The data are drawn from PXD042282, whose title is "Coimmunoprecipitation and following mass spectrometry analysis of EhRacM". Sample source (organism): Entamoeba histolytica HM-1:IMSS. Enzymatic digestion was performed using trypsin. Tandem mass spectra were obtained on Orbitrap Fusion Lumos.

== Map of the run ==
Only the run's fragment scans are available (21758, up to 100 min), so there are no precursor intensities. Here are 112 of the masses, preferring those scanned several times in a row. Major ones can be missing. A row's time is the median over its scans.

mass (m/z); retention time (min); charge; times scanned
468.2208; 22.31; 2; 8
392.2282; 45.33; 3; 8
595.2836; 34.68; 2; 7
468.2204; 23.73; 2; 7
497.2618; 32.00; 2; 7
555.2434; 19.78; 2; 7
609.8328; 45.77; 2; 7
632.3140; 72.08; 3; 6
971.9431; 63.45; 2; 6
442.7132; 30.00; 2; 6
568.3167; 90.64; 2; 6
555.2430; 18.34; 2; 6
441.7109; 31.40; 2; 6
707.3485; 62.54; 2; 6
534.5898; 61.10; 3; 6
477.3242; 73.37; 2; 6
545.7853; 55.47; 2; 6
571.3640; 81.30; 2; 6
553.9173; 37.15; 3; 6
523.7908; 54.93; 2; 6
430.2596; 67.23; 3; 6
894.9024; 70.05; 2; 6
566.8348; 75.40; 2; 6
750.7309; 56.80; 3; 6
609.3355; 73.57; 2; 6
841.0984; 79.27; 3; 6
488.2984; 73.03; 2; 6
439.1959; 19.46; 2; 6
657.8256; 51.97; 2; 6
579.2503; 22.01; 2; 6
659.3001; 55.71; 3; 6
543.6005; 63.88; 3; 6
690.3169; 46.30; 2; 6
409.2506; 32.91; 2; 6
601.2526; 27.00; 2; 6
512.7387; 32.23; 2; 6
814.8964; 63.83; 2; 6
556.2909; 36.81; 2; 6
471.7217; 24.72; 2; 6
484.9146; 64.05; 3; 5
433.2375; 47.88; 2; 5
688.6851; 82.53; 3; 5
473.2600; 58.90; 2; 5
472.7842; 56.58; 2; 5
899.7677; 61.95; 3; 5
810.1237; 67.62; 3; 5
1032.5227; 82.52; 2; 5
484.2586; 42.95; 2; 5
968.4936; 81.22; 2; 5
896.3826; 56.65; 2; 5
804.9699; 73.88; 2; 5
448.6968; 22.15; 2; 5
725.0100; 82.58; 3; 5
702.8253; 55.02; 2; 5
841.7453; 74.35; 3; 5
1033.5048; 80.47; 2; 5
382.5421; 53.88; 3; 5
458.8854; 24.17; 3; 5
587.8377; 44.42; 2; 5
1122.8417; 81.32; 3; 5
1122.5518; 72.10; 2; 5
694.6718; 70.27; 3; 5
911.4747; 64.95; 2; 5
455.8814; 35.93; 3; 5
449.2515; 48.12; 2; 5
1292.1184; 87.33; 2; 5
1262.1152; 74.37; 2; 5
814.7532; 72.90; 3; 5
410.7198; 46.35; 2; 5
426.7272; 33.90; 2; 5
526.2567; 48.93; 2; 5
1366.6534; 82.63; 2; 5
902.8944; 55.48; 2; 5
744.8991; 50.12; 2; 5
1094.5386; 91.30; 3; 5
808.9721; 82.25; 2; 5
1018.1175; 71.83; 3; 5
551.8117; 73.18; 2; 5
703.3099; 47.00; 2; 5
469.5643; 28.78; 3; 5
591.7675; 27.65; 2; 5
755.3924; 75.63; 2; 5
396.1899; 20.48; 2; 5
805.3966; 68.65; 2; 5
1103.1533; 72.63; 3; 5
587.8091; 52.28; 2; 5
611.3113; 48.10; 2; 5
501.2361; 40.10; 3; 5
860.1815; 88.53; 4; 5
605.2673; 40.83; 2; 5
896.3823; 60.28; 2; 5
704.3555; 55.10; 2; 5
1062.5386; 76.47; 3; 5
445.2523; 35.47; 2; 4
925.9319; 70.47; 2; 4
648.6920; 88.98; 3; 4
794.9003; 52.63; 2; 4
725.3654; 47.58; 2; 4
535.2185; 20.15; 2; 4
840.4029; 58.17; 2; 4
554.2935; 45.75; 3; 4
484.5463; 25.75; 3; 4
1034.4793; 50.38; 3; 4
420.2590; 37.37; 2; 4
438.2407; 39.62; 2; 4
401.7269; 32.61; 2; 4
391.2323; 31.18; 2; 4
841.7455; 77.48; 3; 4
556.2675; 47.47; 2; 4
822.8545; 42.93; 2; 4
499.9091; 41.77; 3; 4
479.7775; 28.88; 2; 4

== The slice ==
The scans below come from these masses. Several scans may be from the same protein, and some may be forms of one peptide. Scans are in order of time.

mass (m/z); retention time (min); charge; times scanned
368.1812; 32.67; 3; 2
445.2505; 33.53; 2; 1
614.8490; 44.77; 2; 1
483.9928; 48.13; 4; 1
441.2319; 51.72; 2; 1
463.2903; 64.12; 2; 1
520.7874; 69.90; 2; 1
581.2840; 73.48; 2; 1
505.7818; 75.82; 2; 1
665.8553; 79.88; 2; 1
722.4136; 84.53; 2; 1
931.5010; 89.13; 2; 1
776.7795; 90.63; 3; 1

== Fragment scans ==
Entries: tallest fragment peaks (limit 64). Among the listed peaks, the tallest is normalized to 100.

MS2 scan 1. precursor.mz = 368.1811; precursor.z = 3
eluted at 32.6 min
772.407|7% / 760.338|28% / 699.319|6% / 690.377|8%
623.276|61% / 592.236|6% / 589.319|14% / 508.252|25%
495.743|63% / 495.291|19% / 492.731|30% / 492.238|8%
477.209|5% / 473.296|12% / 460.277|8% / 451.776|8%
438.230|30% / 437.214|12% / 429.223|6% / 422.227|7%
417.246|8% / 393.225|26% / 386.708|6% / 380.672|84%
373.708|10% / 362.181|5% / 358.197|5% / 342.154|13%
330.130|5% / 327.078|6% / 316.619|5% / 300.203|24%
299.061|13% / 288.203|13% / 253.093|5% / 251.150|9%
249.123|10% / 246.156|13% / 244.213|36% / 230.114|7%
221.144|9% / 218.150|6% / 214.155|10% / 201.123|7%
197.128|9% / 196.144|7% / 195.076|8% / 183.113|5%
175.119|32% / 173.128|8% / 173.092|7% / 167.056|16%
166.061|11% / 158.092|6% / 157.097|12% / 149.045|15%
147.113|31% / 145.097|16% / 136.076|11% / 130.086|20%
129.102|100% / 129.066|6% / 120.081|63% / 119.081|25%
Peak labels:
mz,ion
175.119,y1 +R
246.156,y2 +A
393.225,y3 +F
508.252,y4 +D
623.276,y5 +D
760.338,y6 +H
380.672,y6²⁺
437.214,y7²⁺ +I
230.114,b2 +TQ
158.092,y1-NH3
492.238,y8-H2O²⁺
492.731,y8-NH3²⁺
362.181,p-H2O³⁺
120.081,imm. F
Suggested sequence: TQIHDDFAR
Reliability: secure, 99%
Not ruled out: none found

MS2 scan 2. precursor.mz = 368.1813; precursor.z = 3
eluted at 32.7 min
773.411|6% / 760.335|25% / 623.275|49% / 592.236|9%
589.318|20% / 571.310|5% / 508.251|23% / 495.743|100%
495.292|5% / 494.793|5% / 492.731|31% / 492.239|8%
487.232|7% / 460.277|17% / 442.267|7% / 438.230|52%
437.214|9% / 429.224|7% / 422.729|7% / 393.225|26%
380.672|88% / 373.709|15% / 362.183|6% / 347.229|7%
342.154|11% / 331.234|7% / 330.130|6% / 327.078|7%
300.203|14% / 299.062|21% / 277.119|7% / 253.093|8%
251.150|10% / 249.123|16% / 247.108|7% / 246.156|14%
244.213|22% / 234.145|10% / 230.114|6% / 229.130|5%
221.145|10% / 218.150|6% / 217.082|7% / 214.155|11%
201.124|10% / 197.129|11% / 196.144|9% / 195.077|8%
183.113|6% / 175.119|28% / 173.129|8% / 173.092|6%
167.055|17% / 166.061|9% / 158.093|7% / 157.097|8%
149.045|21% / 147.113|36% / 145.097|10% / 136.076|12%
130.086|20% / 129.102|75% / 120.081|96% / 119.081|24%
Same precursor as scan 1 and at about the same time. The peaks in common include scan 1's y1, y2, y3, y4, y5, y6, y6²⁺ and y7²⁺.
Peak labels:
mz,ion
175.119,y1 +R
246.156,y2 +A
393.225,y3 +F
508.251,y4 +D
623.275,y5 +D
760.335,y6 +H
380.672,y6²⁺
437.214,y7²⁺ +I
230.114,b2 +TQ
158.093,y1-NH3
229.130,y2-NH3
492.239,y8-H2O²⁺
492.731,y8-NH3²⁺
120.081,imm. F
Suggested sequence: TQIHDDFAR
Reliability: secure, 99%
Not ruled out: none found

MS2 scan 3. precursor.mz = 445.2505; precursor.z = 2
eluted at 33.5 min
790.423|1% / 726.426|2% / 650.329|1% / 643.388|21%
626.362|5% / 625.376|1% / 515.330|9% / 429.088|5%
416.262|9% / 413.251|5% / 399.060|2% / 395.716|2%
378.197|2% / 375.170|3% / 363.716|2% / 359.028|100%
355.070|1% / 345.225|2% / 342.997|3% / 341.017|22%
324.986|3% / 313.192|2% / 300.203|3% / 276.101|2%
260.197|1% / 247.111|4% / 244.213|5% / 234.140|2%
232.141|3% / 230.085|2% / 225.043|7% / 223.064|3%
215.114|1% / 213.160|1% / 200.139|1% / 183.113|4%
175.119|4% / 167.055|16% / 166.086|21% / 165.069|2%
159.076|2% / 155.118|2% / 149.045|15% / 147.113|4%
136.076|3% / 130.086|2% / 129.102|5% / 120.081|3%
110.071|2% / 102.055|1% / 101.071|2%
Peak labels:
mz,ion
175.119,y1 +R
232.141,y2 +G
345.225,y3 +L
416.262,y4 +A
515.330,y5 +V
643.388,y6 +Q
790.423,y7 +M[+15.9949]
395.716,y7²⁺
247.111,b2 +VM[+15.9949]
375.170,b3 +Q
215.114,y2-NH3
626.362,y6-NH3
726.426,y7-CH4SO
363.716,y7-CH4SO²⁺
183.113,b2-CH4SO
413.251,p-CH4SO²⁺
101.071,imm. Q
Suggested sequence: VM[+15.9949]QVALGR
Reliability: secure, 99%
Not ruled out: none found

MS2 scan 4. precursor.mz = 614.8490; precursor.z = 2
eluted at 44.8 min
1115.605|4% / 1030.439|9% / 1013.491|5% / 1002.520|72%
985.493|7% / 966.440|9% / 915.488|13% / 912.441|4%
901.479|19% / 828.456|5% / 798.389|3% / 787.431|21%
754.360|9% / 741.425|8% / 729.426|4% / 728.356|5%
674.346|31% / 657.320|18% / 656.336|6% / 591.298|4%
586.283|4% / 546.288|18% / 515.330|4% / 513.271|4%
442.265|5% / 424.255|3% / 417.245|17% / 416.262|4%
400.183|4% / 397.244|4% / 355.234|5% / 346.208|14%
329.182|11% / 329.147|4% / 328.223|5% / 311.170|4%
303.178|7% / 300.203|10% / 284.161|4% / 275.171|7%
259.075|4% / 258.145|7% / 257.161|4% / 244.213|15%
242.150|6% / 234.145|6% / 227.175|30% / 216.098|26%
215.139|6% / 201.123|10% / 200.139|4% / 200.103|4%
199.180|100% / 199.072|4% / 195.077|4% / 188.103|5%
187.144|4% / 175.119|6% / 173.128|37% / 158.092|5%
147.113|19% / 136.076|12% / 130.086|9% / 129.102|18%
Peak labels:
mz,ion
147.113,y1 +K
275.171,y2 +Q
346.208,y3 +A
417.245,y4 +A
546.288,y5 +E
674.346,y6 +Q
787.431,y7 +I
901.479,y8 +N
1002.520,y9 +T
1115.605,y10 +I
227.175,b2 +LI
328.223,b3 +T
442.265,b4 +N
129.102,y1-H2O
130.086,y1-NH3
257.161,y2-H2O
258.145,y2-NH3
329.182,y3-NH3
656.336,y6-H2O
657.320,y6-NH3
985.493,y9-NH3
424.255,b4-H2O
199.180,a2
187.144,IT-CO internal
188.103,TN-CO internal
200.103,AQ internal
215.139,IT internal
216.098,TN internal
242.150,IQ internal
329.147,QEA internal
400.183,QEAA internal
Suggested sequence: LITNIQEAAQK
Reliability: secure, 99%
Not ruled out: none found

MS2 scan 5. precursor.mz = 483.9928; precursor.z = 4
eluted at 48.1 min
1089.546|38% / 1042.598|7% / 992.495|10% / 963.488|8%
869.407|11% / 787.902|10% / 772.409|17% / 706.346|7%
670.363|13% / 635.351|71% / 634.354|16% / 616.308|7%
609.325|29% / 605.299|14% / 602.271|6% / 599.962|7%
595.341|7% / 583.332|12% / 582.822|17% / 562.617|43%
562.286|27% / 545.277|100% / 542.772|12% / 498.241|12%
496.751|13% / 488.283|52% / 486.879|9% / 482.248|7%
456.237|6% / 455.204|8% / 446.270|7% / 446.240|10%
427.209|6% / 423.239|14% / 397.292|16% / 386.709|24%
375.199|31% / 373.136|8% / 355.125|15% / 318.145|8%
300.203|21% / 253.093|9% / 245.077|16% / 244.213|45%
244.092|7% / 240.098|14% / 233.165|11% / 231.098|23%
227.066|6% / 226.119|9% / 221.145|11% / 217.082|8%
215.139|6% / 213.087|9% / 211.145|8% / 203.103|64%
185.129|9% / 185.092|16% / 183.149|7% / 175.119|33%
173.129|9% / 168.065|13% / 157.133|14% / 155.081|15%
Peak labels:
mz,ion
175.119,y1 +R
375.199,y3 +AE
488.283,y4 +I
635.351,y5 +F
772.409,y6 +H
386.709,y6²⁺
992.495,y8 +GY
496.751,y8²⁺
1089.546,y9 +P
545.277,y9²⁺
609.325,y10²⁺ +K
787.902,y13²⁺ +DEI
231.098,b2 +TE
213.087,b2-H2O
203.103,a2
155.081,PG internal
157.133,IA-CO internal
185.129,IA internal
217.082,DE-CO internal
227.066,DE-H2O internal
244.092,QD internal
245.077,DE internal
318.145,PGY internal
355.125,EQD-H2O internal
373.136,EQD internal
446.240,KPGY internal
455.204,PGYH internal
602.271,PGYHF internal
Suggested sequence: TEQDEIKPGYHFIAER
Reliability: secure, 99%
Not ruled out: none found

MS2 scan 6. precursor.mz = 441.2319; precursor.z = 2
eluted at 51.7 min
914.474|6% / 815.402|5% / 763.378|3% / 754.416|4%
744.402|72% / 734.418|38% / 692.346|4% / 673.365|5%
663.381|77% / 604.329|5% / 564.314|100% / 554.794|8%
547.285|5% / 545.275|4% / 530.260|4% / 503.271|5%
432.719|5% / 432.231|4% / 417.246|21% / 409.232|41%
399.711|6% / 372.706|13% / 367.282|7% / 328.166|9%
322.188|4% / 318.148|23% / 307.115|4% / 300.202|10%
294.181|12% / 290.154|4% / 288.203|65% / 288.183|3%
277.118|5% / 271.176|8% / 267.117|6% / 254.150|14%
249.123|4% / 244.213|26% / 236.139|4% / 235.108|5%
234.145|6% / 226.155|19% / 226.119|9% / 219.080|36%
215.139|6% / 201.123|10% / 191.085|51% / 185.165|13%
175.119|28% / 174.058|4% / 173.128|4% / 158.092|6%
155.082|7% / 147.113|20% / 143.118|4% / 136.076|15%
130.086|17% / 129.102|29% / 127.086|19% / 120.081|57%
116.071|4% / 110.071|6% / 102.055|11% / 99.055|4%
Peak labels:
mz,ion
175.119,y1 +R
288.203,y2 +I
417.246,y3 +E
564.314,y4 +F
663.381,y5 +V
734.418,y6 +A
219.080,b2 +M[+15.9949]A
318.148,b3 +V
158.092,y1-NH3
271.176,y2-NH3
547.285,y4-NH3
155.082,b2-CH4SO
254.150,b3-CH4SO
530.260,b5-CH4SO
191.085,a2
290.154,a3
409.232,p-CH4SO²⁺
432.231,p-H2O²⁺
432.719,p-NH3²⁺
249.123,FE-CO internal
277.118,FE internal
102.055,imm. E
120.081,imm. F
Suggested sequence: M[+15.9949]AVFEIR
Reliability: secure, 99%
Not ruled out: none found

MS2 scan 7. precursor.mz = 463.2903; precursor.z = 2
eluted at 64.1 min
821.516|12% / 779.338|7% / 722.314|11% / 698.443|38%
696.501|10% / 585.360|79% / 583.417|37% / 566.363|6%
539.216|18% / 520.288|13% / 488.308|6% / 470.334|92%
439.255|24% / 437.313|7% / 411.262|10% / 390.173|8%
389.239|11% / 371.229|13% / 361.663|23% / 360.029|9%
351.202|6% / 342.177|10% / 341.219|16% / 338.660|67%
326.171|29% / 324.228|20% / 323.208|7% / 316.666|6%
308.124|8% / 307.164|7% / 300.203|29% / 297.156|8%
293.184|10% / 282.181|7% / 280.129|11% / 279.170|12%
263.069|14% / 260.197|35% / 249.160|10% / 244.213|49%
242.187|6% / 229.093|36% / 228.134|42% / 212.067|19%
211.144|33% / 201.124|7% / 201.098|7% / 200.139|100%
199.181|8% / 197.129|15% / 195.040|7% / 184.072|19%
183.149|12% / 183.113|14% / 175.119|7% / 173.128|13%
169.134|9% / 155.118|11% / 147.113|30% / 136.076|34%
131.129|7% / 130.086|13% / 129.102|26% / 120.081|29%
Peak labels:
mz,ion
147.113,y1 +K
260.197,y2 +L
389.239,y3 +E
488.308,y4 +V
585.360,y5 +P
293.184,y5²⁺
698.443,y6 +L
228.134,b2 +NL
341.219,b3 +L
129.102,y1-H2O
130.086,y1-NH3
242.187,y2-H2O
371.229,y3-H2O
323.208,b3-H2O
200.139,a2
324.228,LLP internal
326.171,PVE internal
439.255,LPVE internal
Suggested sequence: NLLPVELK
Reliability: probable, 95%
Not ruled out: none found

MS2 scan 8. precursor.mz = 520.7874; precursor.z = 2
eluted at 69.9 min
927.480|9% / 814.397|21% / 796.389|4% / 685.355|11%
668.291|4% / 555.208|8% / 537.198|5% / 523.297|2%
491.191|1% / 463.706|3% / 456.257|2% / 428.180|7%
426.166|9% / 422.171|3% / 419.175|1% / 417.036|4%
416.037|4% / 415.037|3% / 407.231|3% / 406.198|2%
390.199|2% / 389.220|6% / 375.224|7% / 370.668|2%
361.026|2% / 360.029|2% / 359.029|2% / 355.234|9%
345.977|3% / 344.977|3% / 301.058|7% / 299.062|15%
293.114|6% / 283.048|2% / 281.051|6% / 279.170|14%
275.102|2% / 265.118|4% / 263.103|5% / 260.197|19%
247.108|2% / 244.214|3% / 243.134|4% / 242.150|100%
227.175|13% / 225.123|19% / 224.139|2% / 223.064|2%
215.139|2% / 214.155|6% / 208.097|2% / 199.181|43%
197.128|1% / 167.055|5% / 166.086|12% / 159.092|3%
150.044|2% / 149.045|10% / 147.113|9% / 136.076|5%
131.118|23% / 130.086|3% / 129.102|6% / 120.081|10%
Peak labels:
mz,ion
147.113,y1 +K
260.197,y2 +I
375.224,y3 +D
685.355,y5 +YF
814.397,y6 +E
927.480,y7 +L
227.175,b2 +LL
129.102,y1-H2O
130.086,y1-NH3
796.389,y6-H2O
199.181,a2
406.198,LEY internal
426.166,YFD internal
555.208,EYFD internal
120.081,imm. F
136.076,imm. Y
Suggested sequence: LLEYFDIK
Reliability: secure, 99%
Not ruled out: none found

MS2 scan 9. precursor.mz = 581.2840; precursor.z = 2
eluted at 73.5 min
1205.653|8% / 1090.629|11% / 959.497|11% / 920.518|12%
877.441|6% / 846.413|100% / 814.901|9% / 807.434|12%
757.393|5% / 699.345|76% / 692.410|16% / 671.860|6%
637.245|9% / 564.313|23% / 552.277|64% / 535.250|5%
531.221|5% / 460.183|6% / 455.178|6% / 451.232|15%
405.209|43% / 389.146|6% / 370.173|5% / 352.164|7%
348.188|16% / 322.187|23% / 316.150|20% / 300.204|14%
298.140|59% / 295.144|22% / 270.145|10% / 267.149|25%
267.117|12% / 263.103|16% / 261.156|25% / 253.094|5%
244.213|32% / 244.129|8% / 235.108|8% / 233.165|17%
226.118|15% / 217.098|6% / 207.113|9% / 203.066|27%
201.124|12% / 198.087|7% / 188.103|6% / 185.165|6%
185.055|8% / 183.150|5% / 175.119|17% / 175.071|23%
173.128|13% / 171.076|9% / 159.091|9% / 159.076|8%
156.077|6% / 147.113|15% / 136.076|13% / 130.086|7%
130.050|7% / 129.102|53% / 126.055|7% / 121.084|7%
Peak labels:
mz,ion
147.113,y1 +K
261.156,y2 +N
348.188,y3 +S
405.209,y4 +G
552.277,y5 +F
699.345,y6 +F
846.413,y7 +F
959.497,y8 +I
203.066,b2 +DS
316.150,b3 +I
129.102,y1-H2O
130.086,y1-NH3
244.129,y2-NH3
535.250,y5-NH3
185.055,b2-H2O
298.140,b3-H2O
175.071,a2
173.128,SI-CO internal
201.124,SI internal
267.149,FF-CO internal
295.144,FF internal
352.164,FFG internal
Suggested sequence: DSIFFFGSNK
Reliability: secure, 99%
Not ruled out: none found

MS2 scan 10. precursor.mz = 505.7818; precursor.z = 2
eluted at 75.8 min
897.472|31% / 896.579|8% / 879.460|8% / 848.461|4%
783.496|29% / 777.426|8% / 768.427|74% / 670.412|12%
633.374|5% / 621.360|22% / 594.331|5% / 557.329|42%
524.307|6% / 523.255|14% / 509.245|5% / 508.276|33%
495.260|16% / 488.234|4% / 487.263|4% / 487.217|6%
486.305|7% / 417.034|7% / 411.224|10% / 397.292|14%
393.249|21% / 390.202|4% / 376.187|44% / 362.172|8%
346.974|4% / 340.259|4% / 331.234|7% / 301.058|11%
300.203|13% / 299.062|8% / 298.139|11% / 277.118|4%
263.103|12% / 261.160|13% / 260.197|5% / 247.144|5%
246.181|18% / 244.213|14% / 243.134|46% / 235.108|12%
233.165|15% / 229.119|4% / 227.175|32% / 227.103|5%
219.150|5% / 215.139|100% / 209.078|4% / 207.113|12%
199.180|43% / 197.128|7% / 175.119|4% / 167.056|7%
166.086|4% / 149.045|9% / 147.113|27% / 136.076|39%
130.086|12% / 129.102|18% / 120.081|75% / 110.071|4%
Peak labels:
mz,ion
147.113,y1 +K
246.181,y2 +V
393.249,y3 +F
508.276,y4 +D
621.360,y5 +I
768.427,y6 +F
897.472,y7 +E
243.134,b2 +LE
390.202,b3 +F
129.102,y1-H2O
130.086,y1-NH3
879.460,y7-H2O
215.139,a2
219.150,FV-CO internal
229.119,ID internal
233.165,FI-CO internal
235.108,DF-CO internal
247.144,FV internal
261.160,FI internal
263.103,DF internal
277.118,EF internal
362.172,DFV internal
376.187,FID internal
523.255,FIDF internal
120.081,imm. F
Suggested sequence: LEFIDFVK
Reliability: secure, 99%
Not ruled out: none found

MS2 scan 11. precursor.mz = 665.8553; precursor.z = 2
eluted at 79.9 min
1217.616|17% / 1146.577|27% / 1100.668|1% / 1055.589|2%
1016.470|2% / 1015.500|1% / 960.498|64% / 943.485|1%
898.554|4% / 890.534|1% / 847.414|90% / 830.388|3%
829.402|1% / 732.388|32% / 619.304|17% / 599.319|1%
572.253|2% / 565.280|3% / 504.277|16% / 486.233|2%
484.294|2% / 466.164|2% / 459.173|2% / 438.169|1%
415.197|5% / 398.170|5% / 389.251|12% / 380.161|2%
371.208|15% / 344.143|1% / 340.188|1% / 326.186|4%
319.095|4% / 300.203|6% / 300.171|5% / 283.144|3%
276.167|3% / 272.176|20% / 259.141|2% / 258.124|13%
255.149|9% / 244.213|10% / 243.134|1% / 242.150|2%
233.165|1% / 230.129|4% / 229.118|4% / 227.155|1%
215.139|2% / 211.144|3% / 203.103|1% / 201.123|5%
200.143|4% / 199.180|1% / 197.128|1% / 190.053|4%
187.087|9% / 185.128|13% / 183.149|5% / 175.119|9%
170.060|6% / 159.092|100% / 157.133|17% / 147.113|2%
Peak labels:
mz,ion
175.119,y1 +R
276.167,y2 +T
389.251,y3 +I
504.277,y4 +D
619.304,y5 +D
732.388,y6 +I
847.414,y7 +D
960.498,y8 +L
1146.577,y9 +W
1217.616,y10 +A
185.128,b2 +IA
371.208,b3 +W
484.294,b4 +L
599.319,b5 +D
259.141,y2-NH3
829.402,y7-H2O
830.388,y7-NH3
565.280,y9-NH3²⁺
157.133,a2
197.128,IT-H2O internal
201.123,LD-CO internal
215.139,IT internal
229.118,LD internal
230.129,AW-CO internal
258.124,AW internal
272.176,WL-CO internal
300.171,WL internal
344.143,DID internal
415.197,WLD internal
459.173,DIDD internal
486.233,AWLD internal
159.092,imm. W
Suggested sequence: IAWLDIDDITR
Reliability: secure, 99%
Not ruled out: none found

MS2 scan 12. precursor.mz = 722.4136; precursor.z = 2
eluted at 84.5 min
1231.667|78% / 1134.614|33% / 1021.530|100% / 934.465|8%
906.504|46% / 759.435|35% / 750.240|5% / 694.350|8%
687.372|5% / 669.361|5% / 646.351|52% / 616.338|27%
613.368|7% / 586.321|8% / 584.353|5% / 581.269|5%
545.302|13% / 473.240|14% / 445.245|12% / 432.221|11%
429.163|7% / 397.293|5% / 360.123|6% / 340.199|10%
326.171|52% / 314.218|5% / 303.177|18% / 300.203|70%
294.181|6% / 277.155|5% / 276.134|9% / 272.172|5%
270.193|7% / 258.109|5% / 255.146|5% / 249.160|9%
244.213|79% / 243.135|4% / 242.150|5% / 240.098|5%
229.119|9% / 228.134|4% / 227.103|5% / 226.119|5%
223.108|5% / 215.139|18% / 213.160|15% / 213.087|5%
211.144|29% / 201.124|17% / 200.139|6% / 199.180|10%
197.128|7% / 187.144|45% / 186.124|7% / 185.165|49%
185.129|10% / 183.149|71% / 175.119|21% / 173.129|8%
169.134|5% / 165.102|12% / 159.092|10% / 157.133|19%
Peak labels:
mz,ion
175.119,y1 +R
303.177,y2 +Q
432.221,y3 +E
545.302,y4 +I
646.351,y5 +T
759.435,y6 +L
906.504,y7 +F
1021.530,y8 +D
1134.614,y9 +L
1231.667,y10 +P
616.338,y10²⁺
213.160,b2 +VI
445.245,y7-NH3²⁺
185.165,a2
183.149,IP-CO internal
187.144,LT-CO internal
197.128,LT-H2O internal
201.124,LD-CO internal
211.144,IP internal
215.139,LT internal
229.119,LD internal
240.098,EQ-H2O internal
243.135,IE internal
258.109,EQ internal
326.171,PLD internal
473.240,PLDF internal
586.321,PLDFL internal
687.372,PLDFLT internal
Suggested sequence: VIPLDFLTIEQR
Reliability: secure, 99%
Not ruled out: none found

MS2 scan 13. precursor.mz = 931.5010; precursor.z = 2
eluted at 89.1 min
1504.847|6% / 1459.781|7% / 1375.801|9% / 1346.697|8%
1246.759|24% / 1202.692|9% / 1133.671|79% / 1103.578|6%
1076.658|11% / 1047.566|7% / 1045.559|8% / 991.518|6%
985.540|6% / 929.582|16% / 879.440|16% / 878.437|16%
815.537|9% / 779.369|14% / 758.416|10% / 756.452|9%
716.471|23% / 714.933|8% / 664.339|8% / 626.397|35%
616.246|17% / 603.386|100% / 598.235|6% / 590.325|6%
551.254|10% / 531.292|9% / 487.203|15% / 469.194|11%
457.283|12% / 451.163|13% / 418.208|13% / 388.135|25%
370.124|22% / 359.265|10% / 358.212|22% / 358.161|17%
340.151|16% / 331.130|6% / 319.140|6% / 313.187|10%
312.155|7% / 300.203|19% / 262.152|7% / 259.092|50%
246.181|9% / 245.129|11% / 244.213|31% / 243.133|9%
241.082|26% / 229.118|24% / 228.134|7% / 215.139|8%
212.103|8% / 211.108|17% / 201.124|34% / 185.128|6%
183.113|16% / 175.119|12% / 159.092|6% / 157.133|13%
Peak labels:
mz,ion
246.181,y2 +VK
359.265,y3 +L
603.386,y5 +PF
716.471,y6 +L
815.537,y7 +V
929.582,y8 +N
1076.658,y9 +F
1133.671,y10 +G
1246.759,y11 +I
1375.801,y12 +E
1504.847,y13 +E
229.118,b2 +EV
358.161,b3 +E
487.203,b4 +E
616.246,b5 +E
211.108,b2-H2O
340.151,b3-H2O
469.194,b4-H2O
598.235,b5-H2O
201.124,a2
215.139,EI-CO internal
241.082,EE-H2O internal
243.133,EI internal
245.129,PF internal
259.092,EE internal
319.140,GFN internal
358.212,LPF internal
370.124,EEE-H2O internal
388.135,EEE internal
418.208,GFNV internal
457.283,VLPF internal
Suggested sequence: EVEEEIGFNVLPFLVK
Reliability: secure, 99%
Not ruled out: none found

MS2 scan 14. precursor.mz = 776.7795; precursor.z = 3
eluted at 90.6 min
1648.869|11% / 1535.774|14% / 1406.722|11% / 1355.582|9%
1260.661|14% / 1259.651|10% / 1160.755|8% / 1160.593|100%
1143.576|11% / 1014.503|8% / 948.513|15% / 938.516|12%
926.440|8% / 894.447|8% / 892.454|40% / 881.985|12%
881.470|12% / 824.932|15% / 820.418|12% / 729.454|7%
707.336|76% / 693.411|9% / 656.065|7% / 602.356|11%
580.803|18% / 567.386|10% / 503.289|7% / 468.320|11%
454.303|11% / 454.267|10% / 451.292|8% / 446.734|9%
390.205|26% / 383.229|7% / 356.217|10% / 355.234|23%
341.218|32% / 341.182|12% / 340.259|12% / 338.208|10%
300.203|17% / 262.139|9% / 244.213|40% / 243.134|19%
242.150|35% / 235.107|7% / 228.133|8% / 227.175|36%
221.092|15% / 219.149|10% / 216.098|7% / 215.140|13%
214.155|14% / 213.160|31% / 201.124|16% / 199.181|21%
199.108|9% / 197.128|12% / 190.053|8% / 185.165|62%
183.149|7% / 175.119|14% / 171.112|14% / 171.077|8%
Peak labels:
mz,ion
262.139,y2 +DK
707.336,y6
820.418,y7 +L
948.513,y8 +K
1160.593,y10 +PD
580.803,y10²⁺
1259.651,y11 +V
1406.722,y12 +F
1535.774,y13 +E
1648.869,y14 +L
824.932,y14²⁺
881.470,y15²⁺ +I
213.160,b2 +VL
341.218,b3 +Q
454.303,b4 +L
567.386,b5 +L
1143.576,y10-NH3
185.165,a2
197.128,VP internal
199.181,LL-CO internal
214.155,LQ-CO internal
215.140,LE-CO internal
227.175,LL internal
235.107,SF internal
242.150,LQ internal
243.134,LE internal
338.208,ILE-H2O internal
340.259,LLI internal
341.182,PDK internal
355.234,LQL internal
356.217,ILE internal
390.205,LEF internal
454.267,PDKL internal
468.320,LQLL internal
503.289,ILEF internal
1260.661,y11 iso1
Suggested sequence: VLQLLILEFVPDKLPSFNDK
Reliability: secure, 99%
Not ruled out: none found

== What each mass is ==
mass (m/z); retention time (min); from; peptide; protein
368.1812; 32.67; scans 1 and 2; TQIHDDFAR; Ribosome assembly factor mrt4 (C4LX57)
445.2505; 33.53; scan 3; VM[+15.9949]QVALGR; Ribosome assembly factor mrt4 (C4LX57)
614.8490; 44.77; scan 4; LITNIQEAAQK; Ribosome assembly factor mrt4 (C4LX57)
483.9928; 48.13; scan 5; TEQDEIKPGYHFIAER; Ribosome assembly factor mrt4 (C4LX57)
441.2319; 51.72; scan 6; M[+15.9949]AVFEIR; Ribosome assembly factor mrt4 (C4LX57)
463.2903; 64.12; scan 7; NLLPVELK; Ribosome assembly factor mrt4 (C4LX57)
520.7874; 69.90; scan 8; LLEYFDIK; Ribosome assembly factor mrt4 (C4LX57)
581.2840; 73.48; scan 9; DSIFFFGSNK; Ribosome assembly factor mrt4 (C4LX57)
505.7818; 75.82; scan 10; LEFIDFVK; MutT/nudix family protein (C4LXA8)
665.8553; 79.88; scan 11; IAWLDIDDITR; MutT/nudix family protein (C4LXA8)
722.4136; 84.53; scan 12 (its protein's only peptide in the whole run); VIPLDFLTIEQR; Syntaxin binding protein, putative (A0A8U0WPZ7) (rests on one peptide)
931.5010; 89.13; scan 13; EVEEEIGFNVLPFLVK; MutT/nudix family protein (C4LXA8)
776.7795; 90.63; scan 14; VLQLLILEFVPDKLPSFNDK; MutT/nudix family protein (C4LXA8)

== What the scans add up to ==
- Scans 1, 2, 3, 4, 5, 6, 7, 8 and 9: 8 peptides of Ribosome assembly factor mrt4 (EHI_159790, C4LX57). These scans cover residues 19-29, 55-88, 111-119, 148-155 and 181-195 of its 226 residues.
- Scans 10, 11, 13 and 14: 4 peptides of MutT/nudix family protein (EHI_098250, C4LXA8). These scans cover residues 20-39, 64-71, 152-167 and 205-215 of its 286 residues.